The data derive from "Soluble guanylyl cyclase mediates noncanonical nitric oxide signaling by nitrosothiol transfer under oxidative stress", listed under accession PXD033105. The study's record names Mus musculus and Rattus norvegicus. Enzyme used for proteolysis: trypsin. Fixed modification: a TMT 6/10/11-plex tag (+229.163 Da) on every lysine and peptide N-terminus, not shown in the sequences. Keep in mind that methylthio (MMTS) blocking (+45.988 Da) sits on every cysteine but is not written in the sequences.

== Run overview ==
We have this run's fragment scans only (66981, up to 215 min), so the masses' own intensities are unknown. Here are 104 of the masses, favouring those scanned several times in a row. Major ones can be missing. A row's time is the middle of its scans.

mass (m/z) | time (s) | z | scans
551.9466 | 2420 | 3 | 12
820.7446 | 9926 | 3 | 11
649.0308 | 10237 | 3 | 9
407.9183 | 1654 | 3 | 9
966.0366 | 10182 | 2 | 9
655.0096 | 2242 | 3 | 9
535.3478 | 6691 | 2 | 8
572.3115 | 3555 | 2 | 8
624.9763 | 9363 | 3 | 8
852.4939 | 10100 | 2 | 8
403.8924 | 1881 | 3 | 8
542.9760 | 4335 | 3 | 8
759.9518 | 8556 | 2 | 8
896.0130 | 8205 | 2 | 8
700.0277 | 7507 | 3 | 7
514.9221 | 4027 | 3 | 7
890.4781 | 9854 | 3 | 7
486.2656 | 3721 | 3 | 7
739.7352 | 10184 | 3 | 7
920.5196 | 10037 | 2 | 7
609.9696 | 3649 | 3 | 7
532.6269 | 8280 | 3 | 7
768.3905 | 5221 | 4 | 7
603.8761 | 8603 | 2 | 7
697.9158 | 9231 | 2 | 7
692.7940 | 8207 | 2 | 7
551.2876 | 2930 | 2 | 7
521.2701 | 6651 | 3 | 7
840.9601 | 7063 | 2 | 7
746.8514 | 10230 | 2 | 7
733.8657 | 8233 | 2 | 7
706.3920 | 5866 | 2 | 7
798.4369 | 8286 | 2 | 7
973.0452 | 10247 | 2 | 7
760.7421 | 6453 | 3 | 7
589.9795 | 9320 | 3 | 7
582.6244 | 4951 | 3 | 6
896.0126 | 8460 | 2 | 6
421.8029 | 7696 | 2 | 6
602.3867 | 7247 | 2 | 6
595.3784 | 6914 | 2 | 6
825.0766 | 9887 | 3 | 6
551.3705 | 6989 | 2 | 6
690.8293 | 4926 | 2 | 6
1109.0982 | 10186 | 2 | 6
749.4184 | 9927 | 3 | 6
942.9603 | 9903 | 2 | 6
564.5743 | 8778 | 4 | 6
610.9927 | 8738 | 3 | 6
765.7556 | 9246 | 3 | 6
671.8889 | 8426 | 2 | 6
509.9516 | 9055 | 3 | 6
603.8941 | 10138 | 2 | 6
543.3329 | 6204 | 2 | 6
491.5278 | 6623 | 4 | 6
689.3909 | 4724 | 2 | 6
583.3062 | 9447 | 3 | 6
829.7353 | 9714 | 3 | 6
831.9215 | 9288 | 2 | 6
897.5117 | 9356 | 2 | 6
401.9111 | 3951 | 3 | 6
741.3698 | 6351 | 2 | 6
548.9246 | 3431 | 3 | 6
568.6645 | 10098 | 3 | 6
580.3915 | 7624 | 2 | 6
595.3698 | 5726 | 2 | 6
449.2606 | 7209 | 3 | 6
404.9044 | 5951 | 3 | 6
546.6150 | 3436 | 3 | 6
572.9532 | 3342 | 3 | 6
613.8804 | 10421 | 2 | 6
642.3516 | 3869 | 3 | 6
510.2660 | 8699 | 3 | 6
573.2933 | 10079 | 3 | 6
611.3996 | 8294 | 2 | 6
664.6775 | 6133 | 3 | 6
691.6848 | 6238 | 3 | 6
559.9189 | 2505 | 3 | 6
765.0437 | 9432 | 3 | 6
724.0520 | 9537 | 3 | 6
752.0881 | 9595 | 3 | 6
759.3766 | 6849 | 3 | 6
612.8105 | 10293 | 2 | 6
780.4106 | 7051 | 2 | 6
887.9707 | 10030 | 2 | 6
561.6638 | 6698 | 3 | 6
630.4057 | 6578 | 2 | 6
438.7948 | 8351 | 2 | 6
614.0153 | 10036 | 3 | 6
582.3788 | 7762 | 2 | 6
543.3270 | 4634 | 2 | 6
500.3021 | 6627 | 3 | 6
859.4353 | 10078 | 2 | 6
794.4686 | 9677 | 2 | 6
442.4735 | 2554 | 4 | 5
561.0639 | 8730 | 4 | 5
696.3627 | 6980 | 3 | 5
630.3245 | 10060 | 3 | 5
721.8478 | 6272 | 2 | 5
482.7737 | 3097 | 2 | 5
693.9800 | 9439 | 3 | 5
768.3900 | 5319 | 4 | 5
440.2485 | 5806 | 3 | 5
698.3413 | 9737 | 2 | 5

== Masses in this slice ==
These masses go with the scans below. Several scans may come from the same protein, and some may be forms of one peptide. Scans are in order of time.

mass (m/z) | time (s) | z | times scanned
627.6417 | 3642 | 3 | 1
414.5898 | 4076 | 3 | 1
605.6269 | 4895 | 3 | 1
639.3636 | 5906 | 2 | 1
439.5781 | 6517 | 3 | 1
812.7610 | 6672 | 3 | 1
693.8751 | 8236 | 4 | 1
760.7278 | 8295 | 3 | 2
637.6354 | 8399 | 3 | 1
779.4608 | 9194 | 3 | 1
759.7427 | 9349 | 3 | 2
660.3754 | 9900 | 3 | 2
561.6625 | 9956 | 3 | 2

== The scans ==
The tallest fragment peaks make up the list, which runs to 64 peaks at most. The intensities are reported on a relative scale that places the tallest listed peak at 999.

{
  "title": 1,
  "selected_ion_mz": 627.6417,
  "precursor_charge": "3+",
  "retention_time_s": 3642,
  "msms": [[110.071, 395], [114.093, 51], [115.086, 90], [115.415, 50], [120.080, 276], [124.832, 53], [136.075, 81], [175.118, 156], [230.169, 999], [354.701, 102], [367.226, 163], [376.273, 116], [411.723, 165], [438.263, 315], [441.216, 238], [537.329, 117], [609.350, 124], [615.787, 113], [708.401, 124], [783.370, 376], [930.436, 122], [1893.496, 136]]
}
Interpretation: HAVGNNEFGAVDHER, near certain
Protein: [Pyruvate dehydrogenase [acetyl-transferring]]-phosphatase 1, mitochondrial (Pdp1, O88483, Rattus norvegicus)
Explained peaks: y1 at 175.118; y3 at 441.216; y7 at 783.370; y8 at 930.436; b1 at 367.226; b2 at 438.263; b3 at 537.329; b5 at 708.401; b5(2+) at 354.701; b6(2+) at 411.723; Imm-H at 110.071; Imm-F at 120.080; tag ion at 230.169

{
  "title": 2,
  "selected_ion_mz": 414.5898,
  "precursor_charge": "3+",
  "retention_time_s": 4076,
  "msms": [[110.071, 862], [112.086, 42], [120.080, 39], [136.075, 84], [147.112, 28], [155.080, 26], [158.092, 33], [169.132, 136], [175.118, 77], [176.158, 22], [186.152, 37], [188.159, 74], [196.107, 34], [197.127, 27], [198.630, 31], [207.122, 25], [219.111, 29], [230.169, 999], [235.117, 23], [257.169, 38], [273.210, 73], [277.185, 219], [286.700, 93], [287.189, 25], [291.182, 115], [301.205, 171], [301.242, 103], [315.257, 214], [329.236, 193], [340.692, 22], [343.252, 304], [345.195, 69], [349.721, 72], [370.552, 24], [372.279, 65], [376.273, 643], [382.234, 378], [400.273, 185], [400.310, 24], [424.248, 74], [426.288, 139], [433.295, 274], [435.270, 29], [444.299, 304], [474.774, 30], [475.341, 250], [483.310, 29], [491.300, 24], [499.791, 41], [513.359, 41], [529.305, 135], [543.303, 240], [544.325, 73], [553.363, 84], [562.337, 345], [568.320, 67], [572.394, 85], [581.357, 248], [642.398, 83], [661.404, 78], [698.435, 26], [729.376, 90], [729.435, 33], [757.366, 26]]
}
Interpretation: ITHVEGK, near certain
Protein: PR domain zinc finger protein 2 (Prdm2, Q63755, Rattus norvegicus)
Explained peaks: y1 at 376.273; y2 at 433.295; y3 at 562.337; y4 at 661.404; b1 at 343.252; b2 at 444.299; b3 at 581.357; b3(2+) at 291.182; y3-H2O at 544.325; b2-H2O at 426.288; a1 at 315.257; a3 at 553.363; Imm-H at 110.071; tag ion at 230.169

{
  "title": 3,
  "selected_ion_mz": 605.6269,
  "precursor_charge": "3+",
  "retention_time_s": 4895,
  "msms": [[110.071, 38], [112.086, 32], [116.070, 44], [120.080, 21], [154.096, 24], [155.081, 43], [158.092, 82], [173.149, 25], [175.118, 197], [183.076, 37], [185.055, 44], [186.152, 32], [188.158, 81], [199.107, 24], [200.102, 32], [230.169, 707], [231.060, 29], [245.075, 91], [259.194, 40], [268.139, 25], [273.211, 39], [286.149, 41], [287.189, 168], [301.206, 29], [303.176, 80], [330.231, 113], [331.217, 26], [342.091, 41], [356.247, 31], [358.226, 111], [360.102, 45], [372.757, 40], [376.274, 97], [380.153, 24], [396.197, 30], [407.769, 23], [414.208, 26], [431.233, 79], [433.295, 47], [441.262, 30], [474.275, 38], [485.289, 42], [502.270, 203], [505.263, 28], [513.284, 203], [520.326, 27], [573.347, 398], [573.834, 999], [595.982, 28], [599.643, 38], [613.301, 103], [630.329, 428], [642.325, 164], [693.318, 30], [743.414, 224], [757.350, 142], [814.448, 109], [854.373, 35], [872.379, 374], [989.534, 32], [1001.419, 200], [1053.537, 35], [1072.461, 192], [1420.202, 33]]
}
Interpretation: GPEEDDEAIQAQQR, near certain
Protein: Evolutionarily conserved signaling intermediate in Toll pathway, mitochondrial (Ecsit, Q5XIC2, Rattus norvegicus)
Explained peaks: y1 at 175.118; y2 at 303.176; y3 at 431.233; y4 at 502.270; y5 at 630.329; y6 at 743.414; y7 at 814.448; b1 at 287.189; b3 at 513.284; b4 at 642.325; b5 at 757.350; b6 at 872.379; b7 at 1001.419; b8 at 1072.461; y1-NH3 at 158.092; y2-NH3 at 286.149; y3-NH3 at 414.208; y5-NH3 at 613.301; b6-H2O at 854.373; a1 at 259.194; a2 at 356.247; a3 at 485.289; internal-QA at 200.102; internal-DD at 231.060; internal-ED at 245.075; internal-EDD-H2O at 342.091; internal-EDD at 360.102; Imm-R-NH3 at 112.086; tag ion at 230.169

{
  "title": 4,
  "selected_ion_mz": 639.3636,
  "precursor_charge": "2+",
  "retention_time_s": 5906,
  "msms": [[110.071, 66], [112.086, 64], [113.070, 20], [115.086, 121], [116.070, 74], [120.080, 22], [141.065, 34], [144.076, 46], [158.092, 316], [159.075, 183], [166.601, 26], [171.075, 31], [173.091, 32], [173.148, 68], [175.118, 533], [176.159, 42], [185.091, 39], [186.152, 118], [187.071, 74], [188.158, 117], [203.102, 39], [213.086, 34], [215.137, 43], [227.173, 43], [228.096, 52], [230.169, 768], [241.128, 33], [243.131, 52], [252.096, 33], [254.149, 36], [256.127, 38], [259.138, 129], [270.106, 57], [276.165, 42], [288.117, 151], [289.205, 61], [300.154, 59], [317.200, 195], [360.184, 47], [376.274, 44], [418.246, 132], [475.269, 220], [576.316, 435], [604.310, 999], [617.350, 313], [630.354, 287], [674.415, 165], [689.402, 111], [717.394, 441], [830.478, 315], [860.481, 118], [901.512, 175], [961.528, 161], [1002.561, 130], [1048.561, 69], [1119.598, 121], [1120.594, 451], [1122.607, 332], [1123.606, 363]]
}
Interpretation: STGELLATTR, near certain
Protein: Evolutionarily conserved signaling intermediate in Toll pathway, mitochondrial (Ecsit, Q5XIC2, Rattus norvegicus)
Explained peaks: y1 at 175.118; y2 at 276.165; y6 at 674.415; y8 at 860.481; y9 at 961.528; b1 at 317.200; b2 at 418.246; b3 at 475.269; b4 at 604.310; b5 at 717.394; b6 at 830.478; b7 at 901.512; b8 at 1002.561; y1-NH3 at 158.092; y2-NH3 at 259.138; y3-NH3 at 360.184; a1 at 289.205; a4 at 576.316; a5 at 689.402; precursor-H2O(2+) at 630.354; internal-TG-H2O at 141.065; internal-TG at 159.075; internal-AT at 173.091; internal-TT-H2O at 185.091; internal-GE at 187.071; internal-TT at 203.102; internal-EL-CO at 215.137; internal-LL at 227.173; internal-EL at 243.131; internal-TGE-H2O at 270.106; internal-TGE at 288.117; internal-GEL at 300.154; Imm-R-NH3 at 112.086; tag ion at 230.169

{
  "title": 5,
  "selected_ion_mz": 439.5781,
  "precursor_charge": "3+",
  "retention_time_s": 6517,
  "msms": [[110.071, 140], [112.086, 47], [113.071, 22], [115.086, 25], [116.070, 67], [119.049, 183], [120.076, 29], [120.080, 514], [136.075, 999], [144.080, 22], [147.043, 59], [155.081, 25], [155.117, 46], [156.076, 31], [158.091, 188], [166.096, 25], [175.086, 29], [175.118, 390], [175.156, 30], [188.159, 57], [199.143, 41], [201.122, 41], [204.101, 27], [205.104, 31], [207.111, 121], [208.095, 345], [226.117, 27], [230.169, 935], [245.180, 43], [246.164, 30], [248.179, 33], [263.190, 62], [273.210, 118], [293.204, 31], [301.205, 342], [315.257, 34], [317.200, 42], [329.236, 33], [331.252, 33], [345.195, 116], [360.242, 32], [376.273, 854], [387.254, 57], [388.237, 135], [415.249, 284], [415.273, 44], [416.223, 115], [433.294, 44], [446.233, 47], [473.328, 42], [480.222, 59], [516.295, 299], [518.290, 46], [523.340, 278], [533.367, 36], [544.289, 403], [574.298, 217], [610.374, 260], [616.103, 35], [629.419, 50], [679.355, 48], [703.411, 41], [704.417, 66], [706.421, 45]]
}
Interpretation: ANEYSFK, very likely
Protein: [Pyruvate dehydrogenase [acetyl-transferring]]-phosphatase 1, mitochondrial (Pdp1, O88483, Rattus norvegicus)
Explained peaks: y1 at 376.273; y2 at 523.340; y3 at 610.374; b1 at 301.205; b2 at 415.249; b3 at 544.289; a1 at 273.210; a2 at 387.254; a3 at 516.295; Imm-F at 120.080; Imm-Y at 136.075; tag ion at 230.169

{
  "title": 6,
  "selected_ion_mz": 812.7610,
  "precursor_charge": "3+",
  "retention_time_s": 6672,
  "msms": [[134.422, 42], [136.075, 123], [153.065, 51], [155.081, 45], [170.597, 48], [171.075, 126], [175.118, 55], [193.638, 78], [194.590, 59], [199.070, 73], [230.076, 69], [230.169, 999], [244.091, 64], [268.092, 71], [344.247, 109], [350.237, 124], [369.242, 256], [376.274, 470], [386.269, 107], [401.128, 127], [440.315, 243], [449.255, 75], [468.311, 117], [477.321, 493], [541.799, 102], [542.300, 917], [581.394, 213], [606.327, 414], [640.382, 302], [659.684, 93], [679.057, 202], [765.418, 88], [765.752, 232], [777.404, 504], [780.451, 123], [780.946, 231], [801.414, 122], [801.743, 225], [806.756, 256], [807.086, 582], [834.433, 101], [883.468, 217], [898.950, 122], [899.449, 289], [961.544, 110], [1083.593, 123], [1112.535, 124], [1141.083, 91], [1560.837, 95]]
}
Interpretation: RVIESGPDQLNDNEYTK, near certain
Protein: [Pyruvate dehydrogenase [acetyl-transferring]]-phosphatase 1, mitochondrial (Pdp1, O88483, Rattus norvegicus)
Explained peaks: y1 at 376.274; y2 at 477.321; y3 at 640.382; y5 at 883.468; y7 at 1112.535; b1 at 386.269; b1(2+) at 193.638; b8 at 1083.593; b8(2+) at 542.300; b9(2+) at 606.327; b12(2+) at 777.404; b13(2+) at 834.433; b14(2+) at 898.950; b2-NH3 at 468.311; b3-NH3 at 581.394; precursor-H2O(3+) at 806.756; precursor-NH3(3+) at 807.086; internal-GP at 155.081; internal-ND at 230.076; internal-DQ at 244.091; Imm-Y at 136.075; tag ion at 230.169

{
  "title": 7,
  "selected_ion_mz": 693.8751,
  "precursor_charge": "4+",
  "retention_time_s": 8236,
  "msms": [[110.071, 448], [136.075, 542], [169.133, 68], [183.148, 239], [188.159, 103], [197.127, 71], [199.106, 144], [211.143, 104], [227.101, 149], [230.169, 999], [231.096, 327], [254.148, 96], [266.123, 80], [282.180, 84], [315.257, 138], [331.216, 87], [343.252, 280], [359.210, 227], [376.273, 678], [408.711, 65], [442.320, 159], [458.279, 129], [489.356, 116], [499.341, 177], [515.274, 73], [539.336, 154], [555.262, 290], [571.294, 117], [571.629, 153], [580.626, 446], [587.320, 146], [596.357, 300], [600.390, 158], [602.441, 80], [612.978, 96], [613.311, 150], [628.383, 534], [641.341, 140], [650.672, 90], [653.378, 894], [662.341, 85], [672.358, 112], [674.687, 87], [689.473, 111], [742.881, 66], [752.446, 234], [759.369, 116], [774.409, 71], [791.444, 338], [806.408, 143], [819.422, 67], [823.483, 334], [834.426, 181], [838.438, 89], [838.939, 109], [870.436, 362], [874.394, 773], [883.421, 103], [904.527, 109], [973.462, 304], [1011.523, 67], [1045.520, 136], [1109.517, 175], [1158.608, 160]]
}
Interpretation: IVGEYLTGM[Oxidation]HHQQPIAVGGYK, near certain
Protein: [Pyruvate dehydrogenase [acetyl-transferring]]-phosphatase 1, mitochondrial (Pdp1, O88483, Rattus norvegicus)
Explained peaks: y1 at 376.273; y2 at 539.336; y3 at 596.357; y4 at 653.378; y5 at 752.446; y6 at 823.483; b1 at 343.252; b2 at 442.320; b3 at 499.341; b4 at 628.383; b5 at 791.444; b6 at 904.527; b12(2+) at 806.408; b13(2+) at 870.436; b13(3+) at 580.626; b14(3+) at 612.978; b15(3+) at 650.672; a1 at 315.257; a4 at 600.390; internal-PI-CO at 183.148; internal-PI at 211.143; internal-HQ at 266.123; internal-PIA at 282.180; Imm-H at 110.071; Imm-Y at 136.075; tag ion at 230.169; b14(3+) M+1 at 613.311

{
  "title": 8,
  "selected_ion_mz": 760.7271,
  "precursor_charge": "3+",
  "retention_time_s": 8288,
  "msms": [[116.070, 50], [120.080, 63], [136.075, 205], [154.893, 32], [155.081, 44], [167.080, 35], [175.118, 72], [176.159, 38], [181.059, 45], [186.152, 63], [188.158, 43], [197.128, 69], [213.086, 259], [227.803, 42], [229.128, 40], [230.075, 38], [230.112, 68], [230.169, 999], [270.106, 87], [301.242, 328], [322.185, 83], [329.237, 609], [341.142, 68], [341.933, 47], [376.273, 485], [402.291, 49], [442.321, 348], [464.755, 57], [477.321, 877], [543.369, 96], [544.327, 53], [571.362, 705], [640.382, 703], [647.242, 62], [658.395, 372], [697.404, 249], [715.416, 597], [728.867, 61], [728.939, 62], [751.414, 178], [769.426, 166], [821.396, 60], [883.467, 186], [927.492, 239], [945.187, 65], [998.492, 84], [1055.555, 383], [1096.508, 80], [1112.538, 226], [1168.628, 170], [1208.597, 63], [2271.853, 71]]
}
Relative to scan 6, the neutral mass is about 156.10 Da lighter. Shared peaks include that scan's y1, y2, y3, y5 and y7. Shifted by that mass: that scan's b8 to 927.492 (b7 here).
Interpretation: VIESGPDQLNDNEYTK, near certain
Protein: [Pyruvate dehydrogenase [acetyl-transferring]]-phosphatase 1, mitochondrial (Pdp1, O88483, Rattus norvegicus)
Explained peaks: y1 at 376.273; y2 at 477.321; y3 at 640.382; y4 at 769.426; y5 at 883.467; y6 at 998.492; y7 at 1112.538; b1 at 329.237; b2 at 442.321; b3 at 571.362; b4 at 658.395; b5 at 715.416; b7 at 927.492; b8 at 1055.555; b9 at 1168.628; y4-H2O at 751.414; y8-NH3 at 1208.597; b5-H2O at 697.404; a1 at 301.242; a3 at 543.369; internal-GP at 155.081; internal-PD at 213.086; internal-ND at 230.075; internal-GPD at 270.106; internal-PDQ at 341.142; Imm-Y at 136.075; tag ion at 230.169

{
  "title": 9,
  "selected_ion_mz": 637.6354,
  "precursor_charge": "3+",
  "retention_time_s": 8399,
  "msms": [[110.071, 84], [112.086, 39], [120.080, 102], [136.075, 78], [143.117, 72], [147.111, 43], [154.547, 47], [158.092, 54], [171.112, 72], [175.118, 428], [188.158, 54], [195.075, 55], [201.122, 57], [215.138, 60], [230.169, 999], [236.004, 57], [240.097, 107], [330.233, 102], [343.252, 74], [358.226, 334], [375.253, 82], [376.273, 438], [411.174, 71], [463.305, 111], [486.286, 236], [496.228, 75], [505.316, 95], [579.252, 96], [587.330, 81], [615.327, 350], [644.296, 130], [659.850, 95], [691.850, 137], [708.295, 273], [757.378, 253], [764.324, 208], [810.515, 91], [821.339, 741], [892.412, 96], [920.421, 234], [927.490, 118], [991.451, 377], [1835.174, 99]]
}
Interpretation: QQECGVAVLEQM[Oxidation]ER, near certain
Protein: Evolutionarily conserved signaling intermediate in Toll pathway, mitochondrial (Ecsit, Q5XIC2, Rattus norvegicus)
Explained peaks: y1 at 175.118; y4 at 579.252; y5 at 708.295; b1 at 358.226; b2 at 486.286; b3 at 615.327; b4 at 764.324; b5 at 821.339; b6 at 920.421; b7 at 991.451; y1-NH3 at 158.092; y5-CH4SO at 644.296; y6-CH4SO at 757.378; y8-CH4SO at 927.490; a1 at 330.233; a3 at 587.330; a6 at 892.412; internal-VA-CO at 143.117; internal-VA at 171.112; Imm-R-NH3 at 112.086; tag ion at 230.169

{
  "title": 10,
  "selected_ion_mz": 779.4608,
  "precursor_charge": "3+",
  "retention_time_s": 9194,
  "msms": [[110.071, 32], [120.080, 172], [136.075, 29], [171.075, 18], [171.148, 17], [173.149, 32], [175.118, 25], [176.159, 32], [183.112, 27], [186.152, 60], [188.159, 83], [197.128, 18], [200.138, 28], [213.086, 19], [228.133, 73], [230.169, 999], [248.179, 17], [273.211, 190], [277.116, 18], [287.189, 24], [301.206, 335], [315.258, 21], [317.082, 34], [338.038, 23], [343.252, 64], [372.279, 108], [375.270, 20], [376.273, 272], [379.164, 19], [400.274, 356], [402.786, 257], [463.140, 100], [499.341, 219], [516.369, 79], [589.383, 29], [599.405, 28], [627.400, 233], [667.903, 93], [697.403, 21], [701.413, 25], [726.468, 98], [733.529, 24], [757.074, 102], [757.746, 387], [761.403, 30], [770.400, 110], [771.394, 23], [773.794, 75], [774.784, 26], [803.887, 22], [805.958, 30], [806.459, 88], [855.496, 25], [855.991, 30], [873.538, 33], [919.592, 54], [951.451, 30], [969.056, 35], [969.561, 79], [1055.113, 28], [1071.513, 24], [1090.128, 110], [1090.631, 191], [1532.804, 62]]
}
Interpretation: AVVQVFEGTSGIDAKK, near certain
Protein: V-type proton ATPase subunit B, brain isoform (Atp6v1b2, P62815, Rattus norvegicus)
Explained peaks: y1 at 376.273; y2 at 733.529; y3(2+) at 402.786; y4 at 919.592; y9(2+) at 667.903; y11(2+) at 805.958; y12(2+) at 855.496; y14(2+) at 969.056; b1 at 301.206; b2 at 400.274; b3 at 499.341; b4 at 627.400; b5 at 726.468; b6 at 873.538; b13 at 1532.804; a1 at 273.211; a2 at 372.279; a4 at 599.405; internal-VQ-CO at 200.138; internal-VQ at 228.133; internal-FE at 277.116; Imm-F at 120.080; tag ion at 230.169; y12(2+) M+1 at 855.991; y14(2+) M+1 at 969.561

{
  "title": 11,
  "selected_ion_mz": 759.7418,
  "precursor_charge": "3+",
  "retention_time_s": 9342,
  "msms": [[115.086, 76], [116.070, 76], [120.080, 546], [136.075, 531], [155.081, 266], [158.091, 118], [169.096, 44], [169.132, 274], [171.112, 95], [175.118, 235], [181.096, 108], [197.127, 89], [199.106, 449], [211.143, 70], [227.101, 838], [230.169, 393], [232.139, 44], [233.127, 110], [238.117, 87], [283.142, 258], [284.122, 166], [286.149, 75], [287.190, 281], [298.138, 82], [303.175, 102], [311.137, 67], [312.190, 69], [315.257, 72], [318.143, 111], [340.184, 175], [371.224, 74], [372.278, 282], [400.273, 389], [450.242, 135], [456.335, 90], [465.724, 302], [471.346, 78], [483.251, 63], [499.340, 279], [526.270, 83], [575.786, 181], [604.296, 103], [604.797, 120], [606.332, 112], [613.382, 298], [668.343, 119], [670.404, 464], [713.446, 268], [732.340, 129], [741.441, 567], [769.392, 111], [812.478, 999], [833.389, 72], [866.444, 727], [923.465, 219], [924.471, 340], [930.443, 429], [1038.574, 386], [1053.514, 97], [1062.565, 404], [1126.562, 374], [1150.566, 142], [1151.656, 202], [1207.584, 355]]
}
Interpretation: GIVNGAAPELPVPTGGPM[Oxidation]AGAR, near certain
Protein: V-type proton ATPase subunit B, brain isoform (Atp6v1b2, P62815, Rattus norvegicus)
Explained peaks: y1 at 175.118; y3 at 303.175; y8 at 732.340; y9 at 833.389; y10 at 930.443; y10(2+) at 465.724; y12 at 1126.562; b1 at 287.190; b2 at 400.273; b3 at 499.340; b4 at 613.382; b5 at 670.404; b6 at 741.441; b7 at 812.478; b9 at 1038.574; b10 at 1151.656; y1-NH3 at 158.091; y3-NH3 at 286.149; y8-CH4SO at 668.343; y9-CH4SO at 769.392; y10-CH4SO at 866.444; y12-CH4SO at 1062.565; a2 at 372.278; a3 at 471.346; a6 at 713.446; internal-GP at 155.081; internal-AP at 169.096; internal-PV-CO at 169.132; internal-PT-CO at 171.112; internal-PT-H2O at 181.096; internal-PV at 197.127; internal-PT at 199.106; internal-LP at 211.143; internal-PE at 227.101; internal-APE at 298.138; internal-PEL at 340.184; tag ion at 230.169

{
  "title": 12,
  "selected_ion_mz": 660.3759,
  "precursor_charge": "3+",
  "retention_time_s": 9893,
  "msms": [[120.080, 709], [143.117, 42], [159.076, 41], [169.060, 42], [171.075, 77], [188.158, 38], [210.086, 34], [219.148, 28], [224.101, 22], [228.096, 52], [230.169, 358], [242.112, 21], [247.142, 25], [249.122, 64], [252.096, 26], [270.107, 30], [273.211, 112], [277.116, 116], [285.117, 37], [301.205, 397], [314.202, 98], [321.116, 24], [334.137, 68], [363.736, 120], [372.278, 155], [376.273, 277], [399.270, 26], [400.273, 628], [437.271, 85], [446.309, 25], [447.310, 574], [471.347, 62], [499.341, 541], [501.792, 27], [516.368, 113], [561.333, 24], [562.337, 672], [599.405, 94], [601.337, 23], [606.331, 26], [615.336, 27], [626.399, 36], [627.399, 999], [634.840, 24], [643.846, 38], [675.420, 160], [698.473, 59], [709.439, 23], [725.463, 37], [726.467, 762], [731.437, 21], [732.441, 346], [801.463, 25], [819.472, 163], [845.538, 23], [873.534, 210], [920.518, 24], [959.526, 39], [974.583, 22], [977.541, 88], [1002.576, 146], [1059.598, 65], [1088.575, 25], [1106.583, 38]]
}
Compared with scan 10, the neutral mass is about 357.25 Da lighter. Recurring here: scan 10's b1, b2, b3, b4, b5, b6 and y1. Shifted by that mass: that scan's y4 to 562.337 (y3 here).
Interpretation: AVVQVFEGTSGIDAK, near certain
Protein: V-type proton ATPase subunit B, brain isoform (Atp6v1b2, P62815, Rattus norvegicus)
Explained peaks: y1 at 376.273; y2 at 447.310; y3 at 562.337; y4 at 675.420; y5 at 732.441; y6 at 819.472; y7 at 920.518; y8 at 977.541; y9 at 1106.583; b1 at 301.205; b2 at 400.273; b3 at 499.341; b4 at 627.399; b5 at 726.467; b6 at 873.534; b7 at 1002.576; b8 at 1059.598; y6-H2O at 801.463; y8-H2O at 959.526; y9-H2O at 1088.575; b5-NH3 at 709.439; a1 at 273.211; a2 at 372.278; a3 at 471.347; a4 at 599.405; a5 at 698.473; a6 at 845.538; a7 at 974.583; internal-GT at 159.076; internal-VF-CO at 219.148; internal-VF at 247.142; internal-FE-CO at 249.122; internal-FE at 277.116; internal-FEG at 334.137; Imm-F at 120.080; tag ion at 230.169

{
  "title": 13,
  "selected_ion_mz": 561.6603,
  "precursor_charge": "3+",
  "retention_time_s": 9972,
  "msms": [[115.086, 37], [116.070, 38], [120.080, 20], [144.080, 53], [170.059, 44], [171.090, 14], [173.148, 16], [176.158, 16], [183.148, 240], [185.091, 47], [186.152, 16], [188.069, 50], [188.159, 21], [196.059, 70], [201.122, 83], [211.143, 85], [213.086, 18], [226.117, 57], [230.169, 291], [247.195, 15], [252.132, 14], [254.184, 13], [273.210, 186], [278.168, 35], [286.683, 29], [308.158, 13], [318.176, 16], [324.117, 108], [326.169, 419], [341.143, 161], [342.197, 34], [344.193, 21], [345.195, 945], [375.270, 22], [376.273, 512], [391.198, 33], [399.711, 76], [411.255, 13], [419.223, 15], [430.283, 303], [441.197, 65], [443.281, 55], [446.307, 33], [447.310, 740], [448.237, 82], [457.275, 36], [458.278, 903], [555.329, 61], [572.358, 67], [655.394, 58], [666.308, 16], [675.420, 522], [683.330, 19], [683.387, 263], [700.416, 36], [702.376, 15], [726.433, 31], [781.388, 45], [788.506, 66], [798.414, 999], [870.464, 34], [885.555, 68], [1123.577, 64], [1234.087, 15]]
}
Interpretation: DLPQDPLDLAK, near certain
Protein: Evolutionarily conserved signaling intermediate in Toll pathway, mitochondrial (Ecsit, Q5XIC2, Rattus norvegicus)
Explained peaks: y1 at 376.273; y2 at 447.310; y4 at 675.420; y5 at 788.506; y6 at 885.555; y6(2+) at 443.281; b1 at 345.195; b2 at 458.278; b3 at 555.329; b4 at 683.387; b5 at 798.414; b8 at 1123.577; b5-NH3 at 781.388; a2 at 430.283; a4 at 655.394; internal-LP-CO at 183.148; internal-DP-CO at 185.091; internal-LP at 211.143; internal-DP at 213.086; internal-PQ at 226.117; internal-DPL at 326.169; internal-PQD at 341.143; internal-LDL at 342.197; internal-DPLD at 441.197; internal-PQDPLD at 666.308; tag ion at 230.169

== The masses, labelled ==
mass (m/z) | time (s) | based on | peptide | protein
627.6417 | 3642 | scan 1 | HAVGNNEFGAVDHER | Pdp1
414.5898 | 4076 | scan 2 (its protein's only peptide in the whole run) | ITHVEGK | Prdm2 (rests on one peptide)
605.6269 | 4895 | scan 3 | GPEEDDEAIQAQQR | Ecsit
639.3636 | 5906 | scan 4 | STGELLATTR | Ecsit
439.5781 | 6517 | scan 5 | ANEYSFK | Pdp1
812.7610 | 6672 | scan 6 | RVIESGPDQLNDNEYTK | Pdp1
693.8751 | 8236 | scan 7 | IVGEYLTGM[Oxidation]HHQQPIAVGGYK | Pdp1
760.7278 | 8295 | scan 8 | VIESGPDQLNDNEYTK | Pdp1
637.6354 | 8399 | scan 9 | QQECGVAVLEQM[Oxidation]ER | Ecsit
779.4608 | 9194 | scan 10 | AVVQVFEGTSGIDAKK | Atp6v1b2
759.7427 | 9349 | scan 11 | GIVNGAAPELPVPTGGPM[Oxidation]AGAR | Atp6v1b2
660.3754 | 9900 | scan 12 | AVVQVFEGTSGIDAK | Atp6v1b2
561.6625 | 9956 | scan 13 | DLPQDPLDLAK | Ecsit

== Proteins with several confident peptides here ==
- Scans 1, 5, 6, 7 and 8: 5 peptides of [Pyruvate dehydrogenase [acetyl-transferring]]-phosphatase 1, mitochondrial (Pdp1, O88483, Rattus norvegicus). These scans cover residues 91-97, 367-383, 432-452 and 485-499 of its 538 residues.
- Scans 3, 4, 9 and 13: 4 peptides of Evolutionarily conserved signaling intermediate in Toll pathway, mitochondrial (Ecsit, Q5XIC2, Rattus norvegicus). These scans cover residues 156-169, 217-227, 395-404 and 417-430 of its 434 residues.
- Scans 10, 11 and 12: 3 peptides of V-type proton ATPase subunit B, brain isoform (Atp6v1b2, P62815, Rattus norvegicus). These scans cover residues 8-29 and 94-109 of its 511 residues.